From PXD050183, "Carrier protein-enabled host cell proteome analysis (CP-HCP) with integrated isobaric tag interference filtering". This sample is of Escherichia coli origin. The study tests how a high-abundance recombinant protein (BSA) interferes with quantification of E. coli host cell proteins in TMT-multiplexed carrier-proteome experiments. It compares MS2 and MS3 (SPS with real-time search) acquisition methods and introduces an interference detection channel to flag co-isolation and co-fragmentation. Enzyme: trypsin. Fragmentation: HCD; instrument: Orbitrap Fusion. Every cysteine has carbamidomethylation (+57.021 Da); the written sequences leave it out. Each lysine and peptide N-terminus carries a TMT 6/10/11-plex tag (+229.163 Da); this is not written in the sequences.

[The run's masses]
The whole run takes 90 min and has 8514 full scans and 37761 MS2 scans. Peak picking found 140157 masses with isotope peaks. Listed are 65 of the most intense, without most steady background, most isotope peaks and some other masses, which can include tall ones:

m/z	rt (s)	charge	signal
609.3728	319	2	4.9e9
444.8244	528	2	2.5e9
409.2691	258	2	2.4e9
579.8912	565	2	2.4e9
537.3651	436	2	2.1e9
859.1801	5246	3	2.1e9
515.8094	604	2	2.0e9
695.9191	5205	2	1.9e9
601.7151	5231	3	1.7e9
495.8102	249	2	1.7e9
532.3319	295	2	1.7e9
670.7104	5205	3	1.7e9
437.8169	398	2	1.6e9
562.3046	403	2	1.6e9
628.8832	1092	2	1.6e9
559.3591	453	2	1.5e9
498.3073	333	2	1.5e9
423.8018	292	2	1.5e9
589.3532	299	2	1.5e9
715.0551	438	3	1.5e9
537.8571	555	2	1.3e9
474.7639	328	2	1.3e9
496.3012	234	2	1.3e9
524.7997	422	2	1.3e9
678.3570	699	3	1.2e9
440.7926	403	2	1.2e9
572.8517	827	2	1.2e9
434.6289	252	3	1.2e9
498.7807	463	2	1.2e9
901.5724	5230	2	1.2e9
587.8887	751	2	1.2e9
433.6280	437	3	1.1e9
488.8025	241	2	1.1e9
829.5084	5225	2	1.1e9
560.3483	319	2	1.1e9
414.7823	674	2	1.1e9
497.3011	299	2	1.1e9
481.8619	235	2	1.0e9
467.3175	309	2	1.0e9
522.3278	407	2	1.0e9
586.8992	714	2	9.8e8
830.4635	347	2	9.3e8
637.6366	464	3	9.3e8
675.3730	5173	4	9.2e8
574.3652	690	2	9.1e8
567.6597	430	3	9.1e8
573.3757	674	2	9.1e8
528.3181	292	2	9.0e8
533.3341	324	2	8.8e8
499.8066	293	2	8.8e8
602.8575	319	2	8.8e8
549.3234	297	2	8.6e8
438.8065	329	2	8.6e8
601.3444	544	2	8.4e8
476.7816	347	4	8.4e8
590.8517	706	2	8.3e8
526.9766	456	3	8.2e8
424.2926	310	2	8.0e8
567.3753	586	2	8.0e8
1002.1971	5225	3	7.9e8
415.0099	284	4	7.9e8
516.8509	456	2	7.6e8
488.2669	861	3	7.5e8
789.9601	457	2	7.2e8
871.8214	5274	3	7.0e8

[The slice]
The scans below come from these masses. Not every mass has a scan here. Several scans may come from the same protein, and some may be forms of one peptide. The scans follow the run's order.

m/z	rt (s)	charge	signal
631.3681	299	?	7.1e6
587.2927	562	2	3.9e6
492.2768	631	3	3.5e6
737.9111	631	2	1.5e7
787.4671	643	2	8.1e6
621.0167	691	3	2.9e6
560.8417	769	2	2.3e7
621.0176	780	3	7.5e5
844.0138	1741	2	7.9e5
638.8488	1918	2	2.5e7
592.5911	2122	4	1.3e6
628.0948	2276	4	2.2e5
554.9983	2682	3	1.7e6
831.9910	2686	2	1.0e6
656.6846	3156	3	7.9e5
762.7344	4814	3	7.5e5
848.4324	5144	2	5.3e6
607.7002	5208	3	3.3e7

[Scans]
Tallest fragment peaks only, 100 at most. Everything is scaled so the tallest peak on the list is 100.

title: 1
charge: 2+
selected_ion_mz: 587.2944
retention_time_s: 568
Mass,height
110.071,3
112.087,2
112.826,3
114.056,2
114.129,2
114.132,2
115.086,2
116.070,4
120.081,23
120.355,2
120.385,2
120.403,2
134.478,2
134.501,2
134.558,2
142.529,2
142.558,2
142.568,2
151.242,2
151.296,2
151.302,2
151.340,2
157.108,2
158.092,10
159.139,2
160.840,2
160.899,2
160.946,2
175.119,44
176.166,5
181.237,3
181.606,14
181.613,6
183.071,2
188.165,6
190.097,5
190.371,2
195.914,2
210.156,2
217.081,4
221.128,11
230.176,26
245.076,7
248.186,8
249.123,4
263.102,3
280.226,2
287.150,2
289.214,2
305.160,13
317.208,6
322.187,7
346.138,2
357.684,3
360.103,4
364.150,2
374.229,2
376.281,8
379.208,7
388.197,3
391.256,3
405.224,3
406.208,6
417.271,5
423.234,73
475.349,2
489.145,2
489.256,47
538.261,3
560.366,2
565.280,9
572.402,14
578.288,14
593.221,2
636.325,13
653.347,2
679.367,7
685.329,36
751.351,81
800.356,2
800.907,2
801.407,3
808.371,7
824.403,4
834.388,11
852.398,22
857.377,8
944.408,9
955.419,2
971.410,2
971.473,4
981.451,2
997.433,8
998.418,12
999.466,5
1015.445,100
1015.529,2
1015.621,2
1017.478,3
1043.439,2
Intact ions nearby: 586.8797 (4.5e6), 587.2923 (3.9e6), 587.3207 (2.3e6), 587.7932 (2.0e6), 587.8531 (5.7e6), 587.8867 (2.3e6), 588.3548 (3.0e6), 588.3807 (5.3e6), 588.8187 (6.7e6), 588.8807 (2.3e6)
Candidate sequences:
- SGDFDTFR, probability 0.99
Source protein: Transcription termination/antitermination protein NusA (nusA, P0AFF8)
Annotation: 751.351: b5 | 423.234: y3 | 489.256: b3 | 175.119: y1 | 685.329: y5 | 120.081: imm. F | 852.398: b6 | 578.288: precursor-H2O++ | 305.160: y2-NH3 | 636.325: b4 | 221.128: internal-TF-CO | 834.388: b6-H2O | 158.092: y1-NH3 | 857.377: y7 | 322.187: y2 | 406.208: y3-NH3 | 317.208: b1 | 999.466: b7 | 971.473: a7 | 217.081: internal-DT | 824.403: a6 | 249.123: internal-TF | 405.224: y3-H2O | 263.102: internal-DF | 538.261: y4 | 374.229: b2 | 800.356: y6 | 346.138: internal-FDT-H2O | 112.087: imm. R-NH3 | 364.150: internal-FDT | 157.108: y1-H2O | 981.451: b7-H2O

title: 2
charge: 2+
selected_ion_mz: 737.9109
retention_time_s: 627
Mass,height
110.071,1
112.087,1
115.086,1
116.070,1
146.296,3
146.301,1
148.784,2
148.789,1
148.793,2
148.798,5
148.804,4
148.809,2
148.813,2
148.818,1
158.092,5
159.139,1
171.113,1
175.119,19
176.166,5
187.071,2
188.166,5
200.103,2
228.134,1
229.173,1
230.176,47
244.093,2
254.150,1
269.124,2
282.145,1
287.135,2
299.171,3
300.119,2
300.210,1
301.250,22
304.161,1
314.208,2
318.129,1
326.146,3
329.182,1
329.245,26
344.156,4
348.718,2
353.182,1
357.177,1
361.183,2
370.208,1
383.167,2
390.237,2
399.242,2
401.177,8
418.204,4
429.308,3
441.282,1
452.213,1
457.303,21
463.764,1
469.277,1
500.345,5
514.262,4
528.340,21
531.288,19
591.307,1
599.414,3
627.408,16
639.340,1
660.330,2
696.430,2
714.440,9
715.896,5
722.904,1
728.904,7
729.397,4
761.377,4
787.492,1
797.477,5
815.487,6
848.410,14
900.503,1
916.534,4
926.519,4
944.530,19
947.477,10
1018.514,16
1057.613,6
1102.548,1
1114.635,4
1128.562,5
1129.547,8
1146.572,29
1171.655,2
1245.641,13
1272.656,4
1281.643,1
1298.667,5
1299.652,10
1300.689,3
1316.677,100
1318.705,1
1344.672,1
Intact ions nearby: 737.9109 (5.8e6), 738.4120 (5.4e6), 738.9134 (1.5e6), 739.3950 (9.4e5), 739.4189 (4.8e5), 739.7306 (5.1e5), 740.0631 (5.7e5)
Candidate sequences:
- VQAVSTELGGER, probability 0.99
Source protein: Transcription termination/antitermination protein NusA (nusA, P0AFF8)
Annotation: 1146.572: y11 | 329.245: b1 | 457.303: b2 | 528.340: b3 | 175.119: y1 | 531.288: y5 | 944.530: b7 | 627.408: b4 | 1018.514: y10 | 848.410: y8 | 947.477: y9 | 714.440: b5 | 1129.547: y11-NH3 | 401.177: y4-NH3 | 728.904: precursor-H2O++ | 1057.613: b8 | 815.487: b6 | 500.345: a3 | 797.477: b6-H2O | 158.092: y1-NH3 | 1128.562: y11-H2O | 418.204: y4 | 926.519: b7-H2O | 344.156: y3-NH3 | 916.534: a7 | 514.262: y5-NH3 | 729.397: precursor-NH3++ | 1114.635: b9 | 761.377: y7 | 429.308: a2 | 299.171: internal-QAV | 1300.689: b11 | 1171.655: b10 | 287.135: y2-NH3 | 187.071: internal-GE | 660.330: y6 | 244.093: internal-GGE | 696.430: b5-H2O | 361.183: y3 | 200.103: internal-QA | 300.119: internal-STE-H2O | 112.087: imm. R-NH3 | 357.177: internal-ELGG | 318.129: internal-STE | 787.492: a6 | 228.134: internal-LGG | 171.113: internal-AV | 304.161: y2

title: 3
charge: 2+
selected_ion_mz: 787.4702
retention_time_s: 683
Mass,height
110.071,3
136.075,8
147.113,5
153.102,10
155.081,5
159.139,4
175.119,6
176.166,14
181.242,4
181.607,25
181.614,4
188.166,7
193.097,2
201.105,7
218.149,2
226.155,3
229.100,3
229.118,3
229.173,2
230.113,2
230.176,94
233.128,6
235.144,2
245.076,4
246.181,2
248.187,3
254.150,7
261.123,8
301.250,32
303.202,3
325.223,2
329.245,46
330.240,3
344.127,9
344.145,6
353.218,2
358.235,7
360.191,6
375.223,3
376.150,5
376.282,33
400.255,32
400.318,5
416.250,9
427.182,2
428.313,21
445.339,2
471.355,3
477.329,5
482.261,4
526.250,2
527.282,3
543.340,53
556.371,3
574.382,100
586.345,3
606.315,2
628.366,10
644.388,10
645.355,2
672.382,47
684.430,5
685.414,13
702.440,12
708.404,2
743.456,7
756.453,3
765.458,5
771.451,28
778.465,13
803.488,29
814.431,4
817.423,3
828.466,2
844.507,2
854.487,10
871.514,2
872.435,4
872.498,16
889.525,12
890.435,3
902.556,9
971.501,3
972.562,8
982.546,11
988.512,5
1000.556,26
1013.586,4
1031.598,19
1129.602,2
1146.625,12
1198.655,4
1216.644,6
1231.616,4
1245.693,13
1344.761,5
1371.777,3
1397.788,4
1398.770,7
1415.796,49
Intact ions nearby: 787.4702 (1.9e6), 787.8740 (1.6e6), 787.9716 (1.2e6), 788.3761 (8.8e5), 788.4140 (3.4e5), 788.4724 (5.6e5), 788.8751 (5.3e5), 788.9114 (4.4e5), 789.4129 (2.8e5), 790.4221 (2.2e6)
Candidate sequences:
- VVDEVTQPTK, probability 0.99
Source protein: Transcription termination/antitermination protein NusA (nusA, P0AFF8)
Annotation: 574.382: y3 | 543.340: b3 | 672.382: b4 | 329.245: b1 | 376.282: y1 | 301.250: a1 | 803.488: y5 | 771.451: b5 | 1000.556: b7 | 428.313: b2 | 1031.598: y7 | 872.498: b6 | 1245.693: y9 | 685.414: y4-NH3 | 778.465: precursor-H2O++ | 702.440: y4 | 1146.625: y8 | 982.546: b7-H2O | 644.388: a4 | 854.487: b6-H2O | 902.556: y6 | 972.562: a7 | 743.456: a5 | 344.145: internal-VDE | 684.430: y4-H2O | 477.329: y2 | 400.318: a2 | 1013.586: y7-H2O | 245.076: internal-DE | 1198.655: b9 | 556.371: y3-H2O | 229.118: internal-EV | 230.113: internal-TQ | 844.507: a6 | 1129.602: y8-NH3

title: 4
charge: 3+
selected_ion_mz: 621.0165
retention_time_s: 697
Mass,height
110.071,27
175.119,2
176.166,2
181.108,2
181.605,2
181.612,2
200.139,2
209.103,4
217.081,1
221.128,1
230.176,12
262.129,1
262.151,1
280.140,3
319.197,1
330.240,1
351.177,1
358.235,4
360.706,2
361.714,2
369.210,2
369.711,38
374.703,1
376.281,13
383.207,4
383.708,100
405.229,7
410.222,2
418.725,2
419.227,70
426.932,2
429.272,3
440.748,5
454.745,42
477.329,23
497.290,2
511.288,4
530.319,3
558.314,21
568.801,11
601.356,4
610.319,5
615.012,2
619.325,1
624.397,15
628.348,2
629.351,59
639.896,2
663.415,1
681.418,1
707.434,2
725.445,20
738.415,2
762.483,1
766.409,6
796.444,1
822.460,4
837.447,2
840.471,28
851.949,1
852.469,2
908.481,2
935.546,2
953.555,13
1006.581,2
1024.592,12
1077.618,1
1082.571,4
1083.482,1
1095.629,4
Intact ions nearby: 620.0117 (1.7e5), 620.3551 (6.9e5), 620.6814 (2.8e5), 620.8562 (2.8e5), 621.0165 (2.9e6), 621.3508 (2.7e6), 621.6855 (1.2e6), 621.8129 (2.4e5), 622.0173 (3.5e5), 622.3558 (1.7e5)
Candidate sequences:
- QAEAHAAIDTFTK, probability 0.99
Source protein: Transcription termination/antitermination protein NusA (nusA, P0AFF8)
Annotation: 383.708: b5++ | 419.227: b6++ | 629.351: b4 | 454.745: b7++ | 840.471: y5 | 110.071: imm. H | 477.329: y2 | 558.314: b3 | 725.445: y4 | 624.397: y3 | 376.281: y1 | 953.555: y6 | 1024.592: y7 | 568.801: b9++ | 766.409: b5 | 610.319: b10-H2O++ | 511.288: b8++ | 1095.629: y8 | 601.356: a4 | 358.235: b1 | 209.103: internal-AH | 822.460: y5-H2O | 429.272: b2 | 280.140: internal-AHA | 530.319: a3 | 837.447: b6 | 738.415: a5 | 181.108: internal-AH-CO | 908.481: b7 | 615.012: precursor-H2O+++ | 410.222: b6-H2O++ | 707.434: y4-H2O | 1006.581: y7-H2O | 935.546: y6-H2O | 374.703: b5-H2O++ | 351.177: internal-AHAA | 217.081: internal-DT | 330.240: a1 | 1077.618: y8-H2O | 619.325: b10++

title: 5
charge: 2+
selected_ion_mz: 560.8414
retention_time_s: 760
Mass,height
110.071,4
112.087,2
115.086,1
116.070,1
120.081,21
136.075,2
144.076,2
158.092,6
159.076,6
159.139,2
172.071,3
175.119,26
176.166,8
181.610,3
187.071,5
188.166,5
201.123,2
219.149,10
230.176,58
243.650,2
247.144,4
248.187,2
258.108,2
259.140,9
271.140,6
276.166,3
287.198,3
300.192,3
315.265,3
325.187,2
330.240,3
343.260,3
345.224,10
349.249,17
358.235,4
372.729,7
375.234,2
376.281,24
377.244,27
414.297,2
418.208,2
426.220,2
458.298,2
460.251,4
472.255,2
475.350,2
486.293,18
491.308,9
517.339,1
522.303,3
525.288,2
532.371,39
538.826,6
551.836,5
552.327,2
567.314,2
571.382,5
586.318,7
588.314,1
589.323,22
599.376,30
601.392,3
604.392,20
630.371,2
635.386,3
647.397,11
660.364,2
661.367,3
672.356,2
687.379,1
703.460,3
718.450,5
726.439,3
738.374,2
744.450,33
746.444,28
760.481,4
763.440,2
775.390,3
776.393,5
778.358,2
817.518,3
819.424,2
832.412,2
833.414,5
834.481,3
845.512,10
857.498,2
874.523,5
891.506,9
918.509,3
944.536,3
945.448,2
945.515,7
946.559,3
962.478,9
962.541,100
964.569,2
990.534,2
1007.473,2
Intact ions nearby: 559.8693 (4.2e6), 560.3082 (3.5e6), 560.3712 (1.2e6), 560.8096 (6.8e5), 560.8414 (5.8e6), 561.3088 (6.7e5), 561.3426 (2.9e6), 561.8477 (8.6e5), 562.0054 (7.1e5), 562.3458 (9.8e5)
Candidate sequences:
- GAQLFVTR, probability 0.99
Source protein: Transcription termination/antitermination protein NusA (nusA, P0AFF8)
Annotation: 599.376: b4 | 746.444: b5 | 175.119: y1 | 120.081: imm. F | 486.293: b3 | 845.512: b6 | 259.140: y2-NH3 | 158.092: y1-NH3 | 551.836: precursor-H2O++ | 358.235: b2 | 946.559: b7 | 834.481: y7 | 276.166: y2 | 635.386: y5 | 522.303: y4 | 330.240: a2 | 817.518: a6 | 552.327: precursor-NH3++ | 375.234: y3 | 458.298: a3 | 763.440: y6 | 112.087: imm. R-NH3

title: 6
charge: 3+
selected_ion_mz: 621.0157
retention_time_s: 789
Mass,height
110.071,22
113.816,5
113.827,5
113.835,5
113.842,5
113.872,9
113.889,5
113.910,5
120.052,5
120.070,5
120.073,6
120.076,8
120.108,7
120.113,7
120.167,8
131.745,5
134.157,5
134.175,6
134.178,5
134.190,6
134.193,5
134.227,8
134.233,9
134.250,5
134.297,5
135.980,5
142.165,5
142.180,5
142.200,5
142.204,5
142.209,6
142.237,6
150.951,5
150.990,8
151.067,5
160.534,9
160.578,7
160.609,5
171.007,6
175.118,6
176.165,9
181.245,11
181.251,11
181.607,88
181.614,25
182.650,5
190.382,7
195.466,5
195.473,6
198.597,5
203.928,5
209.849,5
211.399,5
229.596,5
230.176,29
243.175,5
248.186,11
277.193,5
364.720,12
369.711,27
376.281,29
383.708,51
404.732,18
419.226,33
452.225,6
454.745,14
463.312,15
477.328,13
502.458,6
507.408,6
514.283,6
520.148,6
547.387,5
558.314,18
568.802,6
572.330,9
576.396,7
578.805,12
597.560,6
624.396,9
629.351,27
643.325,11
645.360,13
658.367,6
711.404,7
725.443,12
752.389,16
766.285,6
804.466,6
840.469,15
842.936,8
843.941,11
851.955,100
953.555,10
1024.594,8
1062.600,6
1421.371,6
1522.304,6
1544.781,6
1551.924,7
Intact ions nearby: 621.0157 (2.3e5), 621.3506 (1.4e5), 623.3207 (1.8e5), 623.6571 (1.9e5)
Same precursor as scan 4, but 2 min later. Shared peaks include that scan's b9++, y1, y2, y3, y4, y5, y6 and y7.
Candidate sequences:
- QAEAHAAIDTFTK, probability 0.99
Source protein: Transcription termination/antitermination protein NusA (nusA, P0AFF8)
Annotation: 383.708: b5++ | 419.226: b6++ | 376.281: y1 | 629.351: b4 | 110.071: imm. H | 558.314: b3 | 840.469: y5 | 454.745: b7++ | 477.328: y2 | 725.443: y4 | 953.555: y6 | 624.396: y3 | 1024.594: y7 | 568.802: b9++

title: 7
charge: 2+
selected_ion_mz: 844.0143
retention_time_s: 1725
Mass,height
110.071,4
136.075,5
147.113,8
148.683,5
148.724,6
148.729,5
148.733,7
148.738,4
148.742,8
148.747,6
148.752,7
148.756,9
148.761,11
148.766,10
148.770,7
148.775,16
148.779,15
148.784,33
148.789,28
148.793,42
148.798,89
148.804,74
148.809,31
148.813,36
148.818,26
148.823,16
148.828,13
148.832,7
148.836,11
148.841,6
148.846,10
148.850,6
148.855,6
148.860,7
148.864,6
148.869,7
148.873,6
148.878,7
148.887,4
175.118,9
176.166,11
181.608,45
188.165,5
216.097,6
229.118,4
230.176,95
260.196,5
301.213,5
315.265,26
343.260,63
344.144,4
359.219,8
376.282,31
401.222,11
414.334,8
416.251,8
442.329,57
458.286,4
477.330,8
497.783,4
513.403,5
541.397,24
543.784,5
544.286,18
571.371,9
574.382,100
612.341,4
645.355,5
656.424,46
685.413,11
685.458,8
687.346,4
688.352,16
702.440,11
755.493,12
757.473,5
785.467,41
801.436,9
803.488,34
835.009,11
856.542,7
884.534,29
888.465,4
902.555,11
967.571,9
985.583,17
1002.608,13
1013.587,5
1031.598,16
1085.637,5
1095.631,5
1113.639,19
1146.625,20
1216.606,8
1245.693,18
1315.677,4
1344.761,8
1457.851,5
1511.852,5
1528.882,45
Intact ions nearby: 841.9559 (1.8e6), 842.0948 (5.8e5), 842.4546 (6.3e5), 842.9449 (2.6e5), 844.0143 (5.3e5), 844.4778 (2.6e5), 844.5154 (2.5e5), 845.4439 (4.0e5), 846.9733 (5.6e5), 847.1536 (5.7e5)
Relative to scan 3, this peptide measures about 113.09 Da heavier. Recurring here: that scan's y2, y3, y4, y5, y6, y7, y8 and y9. Moved by the same mass: that scan's b1 to 442.329 (b2 here), b2 to 541.397 (b3 here), b3 to 656.424 (b4 here), b4 to 785.467 (b5 here), b5 to 884.534 (b6 here).
Candidate sequences:
- LVVDEVTQPTK, probability 0.99
Source protein: Transcription termination/antitermination protein NusA (nusA, P0AFF8)
Annotation: 574.382: y3 | 343.260: b1 | 442.329: b2 | 656.424: b4 | 785.467: b5 | 803.488: y5 | 376.282: y1 | 884.534: b6 | 315.265: a1 | 541.397: b3 | 1146.625: y8 | 1113.639: b8 | 1245.693: y9 | 985.583: b7 | 1031.598: y7 | 685.413: y4-NH3 | 835.009: precursor-H2O++ | 702.440: y4 | 902.555: y6 | 967.571: b7-H2O | 414.334: a2 | 477.330: y2 | 1344.761: y10 | 856.542: a6 | 513.403: a3 | 1095.631: b8-H2O | 757.473: a5 | 1013.587: y7-H2O

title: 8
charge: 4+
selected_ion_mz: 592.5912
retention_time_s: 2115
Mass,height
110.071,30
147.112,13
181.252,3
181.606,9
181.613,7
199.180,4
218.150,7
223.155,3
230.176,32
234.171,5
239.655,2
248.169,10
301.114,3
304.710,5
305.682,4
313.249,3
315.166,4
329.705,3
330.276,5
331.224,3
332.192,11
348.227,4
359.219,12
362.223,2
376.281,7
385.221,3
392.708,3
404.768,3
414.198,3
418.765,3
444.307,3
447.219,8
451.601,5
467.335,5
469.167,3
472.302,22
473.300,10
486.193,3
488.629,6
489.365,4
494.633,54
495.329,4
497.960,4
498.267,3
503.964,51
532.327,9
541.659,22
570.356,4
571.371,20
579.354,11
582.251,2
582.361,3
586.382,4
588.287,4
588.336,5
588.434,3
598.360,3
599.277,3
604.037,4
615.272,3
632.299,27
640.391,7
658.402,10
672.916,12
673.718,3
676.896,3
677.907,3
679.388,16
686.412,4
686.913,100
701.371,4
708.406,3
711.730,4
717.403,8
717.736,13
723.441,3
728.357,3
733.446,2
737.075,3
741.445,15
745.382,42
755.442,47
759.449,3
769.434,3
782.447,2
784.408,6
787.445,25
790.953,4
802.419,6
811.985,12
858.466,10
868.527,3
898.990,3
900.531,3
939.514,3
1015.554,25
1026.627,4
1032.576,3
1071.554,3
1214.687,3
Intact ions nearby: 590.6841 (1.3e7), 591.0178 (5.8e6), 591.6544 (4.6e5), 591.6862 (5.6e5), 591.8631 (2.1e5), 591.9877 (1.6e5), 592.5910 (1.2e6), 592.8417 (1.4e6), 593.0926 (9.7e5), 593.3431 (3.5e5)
Candidate sequences: no peptide assigned

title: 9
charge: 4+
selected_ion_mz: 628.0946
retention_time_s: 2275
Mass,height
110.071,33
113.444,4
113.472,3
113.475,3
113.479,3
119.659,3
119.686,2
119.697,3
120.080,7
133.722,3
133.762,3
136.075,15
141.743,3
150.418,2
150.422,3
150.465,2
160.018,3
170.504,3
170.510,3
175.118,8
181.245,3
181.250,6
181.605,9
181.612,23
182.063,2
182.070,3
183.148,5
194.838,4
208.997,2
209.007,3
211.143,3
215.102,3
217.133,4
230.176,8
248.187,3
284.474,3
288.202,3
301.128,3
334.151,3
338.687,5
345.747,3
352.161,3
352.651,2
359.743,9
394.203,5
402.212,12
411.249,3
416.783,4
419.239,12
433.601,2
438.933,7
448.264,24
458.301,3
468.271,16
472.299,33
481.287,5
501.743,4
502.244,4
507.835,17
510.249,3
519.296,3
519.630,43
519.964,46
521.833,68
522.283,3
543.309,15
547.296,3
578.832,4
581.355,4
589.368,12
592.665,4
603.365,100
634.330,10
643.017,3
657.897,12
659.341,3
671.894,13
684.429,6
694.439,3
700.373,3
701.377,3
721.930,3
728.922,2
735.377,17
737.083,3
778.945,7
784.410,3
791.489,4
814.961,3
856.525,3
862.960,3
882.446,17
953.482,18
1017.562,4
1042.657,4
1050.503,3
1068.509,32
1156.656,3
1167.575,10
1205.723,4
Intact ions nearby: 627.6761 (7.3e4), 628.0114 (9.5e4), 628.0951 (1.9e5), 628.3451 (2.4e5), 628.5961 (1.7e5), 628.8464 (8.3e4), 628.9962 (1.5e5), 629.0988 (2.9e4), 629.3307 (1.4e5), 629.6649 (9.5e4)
Candidate sequences:
- MKPQVYHVDAFTSQPFR, probability 0.99
Source protein: Uncharacterized isomerase YddE (yddE, P58292)
Annotation: 603.365: b6++ | 521.833: b5++ | 519.964: b9+++ iso1 | 519.630: b9+++ | 110.071: imm. H | 472.299: b4++ | 1068.509: y9 | 448.264: b7+++ | 953.482: y8 | 882.446: y7 | 735.377: y6 | 136.075: imm. Y | 543.309: b10+++ | 671.894: b7++ | 419.239: y3 | 402.212: y3-NH3 | 1167.575: y10 | 634.330: y5 | 359.743: b2++ | 175.118: y1 | 778.945: b9++ | 120.080: imm. F | 481.287: b8+++ | 1205.723: b6 | 1042.657: b5 | 352.161: internal-HVD | 215.102: internal-VD | 1050.503: y9-H2O | 547.296: y4

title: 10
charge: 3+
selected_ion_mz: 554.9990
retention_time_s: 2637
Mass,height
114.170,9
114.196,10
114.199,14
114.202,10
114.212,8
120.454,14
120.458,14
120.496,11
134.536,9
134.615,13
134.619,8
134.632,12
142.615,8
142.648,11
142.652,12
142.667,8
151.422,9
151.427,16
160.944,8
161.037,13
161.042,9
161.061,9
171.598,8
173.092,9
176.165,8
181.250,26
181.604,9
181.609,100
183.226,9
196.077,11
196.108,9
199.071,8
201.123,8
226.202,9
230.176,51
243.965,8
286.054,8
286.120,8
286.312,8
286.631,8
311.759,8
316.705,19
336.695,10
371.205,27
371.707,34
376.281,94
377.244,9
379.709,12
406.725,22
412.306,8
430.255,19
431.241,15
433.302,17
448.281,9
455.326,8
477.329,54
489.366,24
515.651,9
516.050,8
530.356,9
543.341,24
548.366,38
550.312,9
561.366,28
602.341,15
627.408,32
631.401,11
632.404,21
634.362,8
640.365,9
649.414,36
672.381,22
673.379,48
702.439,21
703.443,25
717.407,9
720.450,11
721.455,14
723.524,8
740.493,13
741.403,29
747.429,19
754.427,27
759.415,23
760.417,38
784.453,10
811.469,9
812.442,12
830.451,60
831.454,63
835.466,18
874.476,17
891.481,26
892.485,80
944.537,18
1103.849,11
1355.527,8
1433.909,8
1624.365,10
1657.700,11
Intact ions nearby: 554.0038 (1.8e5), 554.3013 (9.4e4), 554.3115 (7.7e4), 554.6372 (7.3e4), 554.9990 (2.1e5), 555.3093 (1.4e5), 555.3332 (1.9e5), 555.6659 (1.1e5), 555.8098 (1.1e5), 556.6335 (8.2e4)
Candidate sequences:
- EALESALATATK, probability 0.99
Source protein: Transcription termination/antitermination protein NusA (nusA, P0AFF8)
Annotation: 376.281: y1 | 831.454: b6 iso1 | 830.451: b6 | 477.329: y2 | 548.366: y3 | 649.414: y4 | 741.403: b5-H2O | 543.341: b3 | 759.415: b5 | 672.381: b4 | 702.439: y5-H2O | 430.255: b2 | 812.442: b6-H2O | 631.401: y4-H2O | 720.450: y5 | 530.356: y3-H2O

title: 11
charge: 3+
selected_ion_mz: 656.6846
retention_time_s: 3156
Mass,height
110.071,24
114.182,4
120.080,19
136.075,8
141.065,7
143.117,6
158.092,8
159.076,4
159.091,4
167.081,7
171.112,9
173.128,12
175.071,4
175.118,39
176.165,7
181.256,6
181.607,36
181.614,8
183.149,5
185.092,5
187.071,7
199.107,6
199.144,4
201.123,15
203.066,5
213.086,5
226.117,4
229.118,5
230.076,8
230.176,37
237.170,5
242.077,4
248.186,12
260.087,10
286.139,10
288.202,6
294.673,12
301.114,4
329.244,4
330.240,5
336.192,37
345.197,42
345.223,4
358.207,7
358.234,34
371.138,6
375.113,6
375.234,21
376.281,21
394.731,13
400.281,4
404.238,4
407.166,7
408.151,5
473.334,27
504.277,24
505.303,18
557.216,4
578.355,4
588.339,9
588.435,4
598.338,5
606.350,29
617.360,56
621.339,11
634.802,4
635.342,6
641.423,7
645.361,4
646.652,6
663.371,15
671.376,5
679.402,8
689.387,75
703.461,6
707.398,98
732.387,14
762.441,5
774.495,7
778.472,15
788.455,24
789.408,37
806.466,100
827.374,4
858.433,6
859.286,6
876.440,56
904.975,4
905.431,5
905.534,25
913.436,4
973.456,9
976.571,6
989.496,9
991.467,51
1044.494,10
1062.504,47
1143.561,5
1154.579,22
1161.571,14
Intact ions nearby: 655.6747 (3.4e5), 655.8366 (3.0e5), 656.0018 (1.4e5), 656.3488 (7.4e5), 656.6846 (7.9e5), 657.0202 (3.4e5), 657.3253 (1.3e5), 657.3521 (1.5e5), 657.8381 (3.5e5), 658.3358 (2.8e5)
Candidate sequences: no confident match
Seems to contain ions of: QFTTVVADSGDIESIR/3 at m/z 656.35, with 175.118: y1 | 288.202: y2 | 375.234: y3 | 504.277: y4 | 617.360: y5 | 707.398: b4 | 732.387: y6 | 789.408: y7 | 806.466: b5 | 876.440: y8 | 905.534: b6 | 976.571: b7 | 991.467: y9 | 1062.504: y10 | 1161.571: y11

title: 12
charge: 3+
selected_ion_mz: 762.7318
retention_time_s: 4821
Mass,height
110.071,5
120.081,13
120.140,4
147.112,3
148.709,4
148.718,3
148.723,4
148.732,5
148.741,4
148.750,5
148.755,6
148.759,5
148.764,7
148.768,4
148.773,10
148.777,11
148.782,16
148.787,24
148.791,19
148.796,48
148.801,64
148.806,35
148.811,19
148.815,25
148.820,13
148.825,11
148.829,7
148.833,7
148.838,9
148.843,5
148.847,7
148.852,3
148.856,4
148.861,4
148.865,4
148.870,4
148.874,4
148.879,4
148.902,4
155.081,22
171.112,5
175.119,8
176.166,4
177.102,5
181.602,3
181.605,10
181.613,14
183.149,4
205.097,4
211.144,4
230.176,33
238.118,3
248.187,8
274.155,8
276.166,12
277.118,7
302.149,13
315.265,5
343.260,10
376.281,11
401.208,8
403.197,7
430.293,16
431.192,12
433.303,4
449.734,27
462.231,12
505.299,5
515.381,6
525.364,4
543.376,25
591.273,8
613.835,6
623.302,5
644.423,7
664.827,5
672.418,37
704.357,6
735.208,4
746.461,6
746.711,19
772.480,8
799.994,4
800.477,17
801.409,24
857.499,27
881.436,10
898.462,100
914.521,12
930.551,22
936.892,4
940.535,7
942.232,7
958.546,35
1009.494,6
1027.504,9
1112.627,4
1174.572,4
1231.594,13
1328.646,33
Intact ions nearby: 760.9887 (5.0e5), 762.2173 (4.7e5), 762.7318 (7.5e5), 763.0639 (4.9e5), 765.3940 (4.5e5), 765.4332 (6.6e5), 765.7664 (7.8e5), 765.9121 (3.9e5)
Candidate sequences:
- ISLEQGTPGFEPPLEGETR, probability 0.99
Source protein: Uncharacterized isomerase YddE (yddE, P58292)
Annotation: 898.462: y8 | 672.418: b4 | 958.546: b7 | 1328.646: y12 | 857.499: b6 | 449.734: y8++ | 801.409: y7 | 155.081: internal-PG | 930.551: a7 | 800.477: b5 | 302.149: internal-PGF | 1231.594: y11 | 120.081: imm. F | 462.231: y4 | 276.166: y2 | 431.192: internal-PGFE | 881.436: y8-NH3 | 1027.504: y9 | 401.208: y7++ | 591.273: y5 | 772.480: a5 | 175.119: y1 | 403.197: internal-TPGF | 277.118: internal-FE | 940.535: b7-H2O | 704.357: y6 | 1009.494: y9-H2O | 664.827: y12++ | 177.102: internal-GF-CO | 623.302: internal-PPLEGE | 1174.572: y10 | 211.144: internal-PL | 205.097: internal-GF | 183.149: internal-PL-CO | 525.364: b3-H2O

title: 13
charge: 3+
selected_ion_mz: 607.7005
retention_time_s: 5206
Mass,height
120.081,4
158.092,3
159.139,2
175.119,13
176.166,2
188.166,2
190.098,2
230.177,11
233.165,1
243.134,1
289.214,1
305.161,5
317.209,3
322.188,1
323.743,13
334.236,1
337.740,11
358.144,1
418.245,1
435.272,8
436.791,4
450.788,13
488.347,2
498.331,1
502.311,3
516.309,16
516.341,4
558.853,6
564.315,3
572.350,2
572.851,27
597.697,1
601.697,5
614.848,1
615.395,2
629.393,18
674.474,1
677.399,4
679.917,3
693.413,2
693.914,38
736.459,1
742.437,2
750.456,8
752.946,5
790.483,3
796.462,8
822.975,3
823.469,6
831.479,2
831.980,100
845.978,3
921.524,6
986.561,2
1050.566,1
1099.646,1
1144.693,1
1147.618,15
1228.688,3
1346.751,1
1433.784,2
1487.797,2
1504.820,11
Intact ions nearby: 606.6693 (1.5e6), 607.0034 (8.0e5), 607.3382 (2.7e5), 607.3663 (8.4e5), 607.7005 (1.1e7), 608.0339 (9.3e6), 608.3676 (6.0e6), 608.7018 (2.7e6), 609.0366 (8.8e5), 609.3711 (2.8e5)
Candidate sequences:
- SKPEMLIELFR, probability 0.99
Source protein: Transcription termination/antitermination protein NusA (nusA, P0AFF8)
Annotation: 693.914: b8++ | 572.851: b6++ | 629.393: b7++ | 516.309: b5++ | 1147.618: y9 | 450.788: b4++ | 175.119: y1 | 337.740: b2++ | 750.456: b9++ | 435.272: y3 | 921.524: y7 | 601.697: precursor-H2O+++ | 752.946: y10++ | 305.161: y2-NH3 | 677.399: y5 | 120.081: imm. F | 790.483: y6 | 564.315: y4 | 158.092: y1-NH3 | 322.188: y2 | 418.245: y3-NH3 | 1050.566: y8 | 243.134: internal-IE | 1144.693: b6 | 358.144: internal-PEM

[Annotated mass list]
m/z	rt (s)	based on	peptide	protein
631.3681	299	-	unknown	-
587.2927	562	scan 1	SGDFDTFR	nusA
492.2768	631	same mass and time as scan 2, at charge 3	VQAVSTELGGER	nusA
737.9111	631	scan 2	VQAVSTELGGER	nusA
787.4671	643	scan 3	VVDEVTQPTK	nusA
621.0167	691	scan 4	QAEAHAAIDTFTK	nusA
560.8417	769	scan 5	GAQLFVTR	nusA
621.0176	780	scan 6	QAEAHAAIDTFTK	nusA
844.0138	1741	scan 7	LVVDEVTQPTK	nusA
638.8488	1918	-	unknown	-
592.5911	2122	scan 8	unknown	-
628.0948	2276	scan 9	MKPQVYHVDAFTSQPFR	yddE
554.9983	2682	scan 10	EALESALATATK	nusA
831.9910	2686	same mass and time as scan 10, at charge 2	EALESALATATK	nusA
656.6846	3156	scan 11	unknown	-
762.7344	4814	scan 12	ISLEQGTPGFEPPLEGETR	yddE
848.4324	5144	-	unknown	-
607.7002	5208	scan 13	SKPEMLIELFR	nusA

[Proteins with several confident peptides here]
- Scans 1, 2, 3, 4, 5, 6, 7, 10 and 13: 8 peptides of Transcription termination/antitermination protein NusA (nusA, P0AFF8). These scans cover residues 25-36, 53-60, 63-73, 192-210, 259-270 and 349-361 of its 495 residues.
- Scans 9 and 12: 2 peptides of Uncharacterized isomerase YddE (yddE, P58292). These scans cover residues 1-17 and 116-134 of its 297 residues.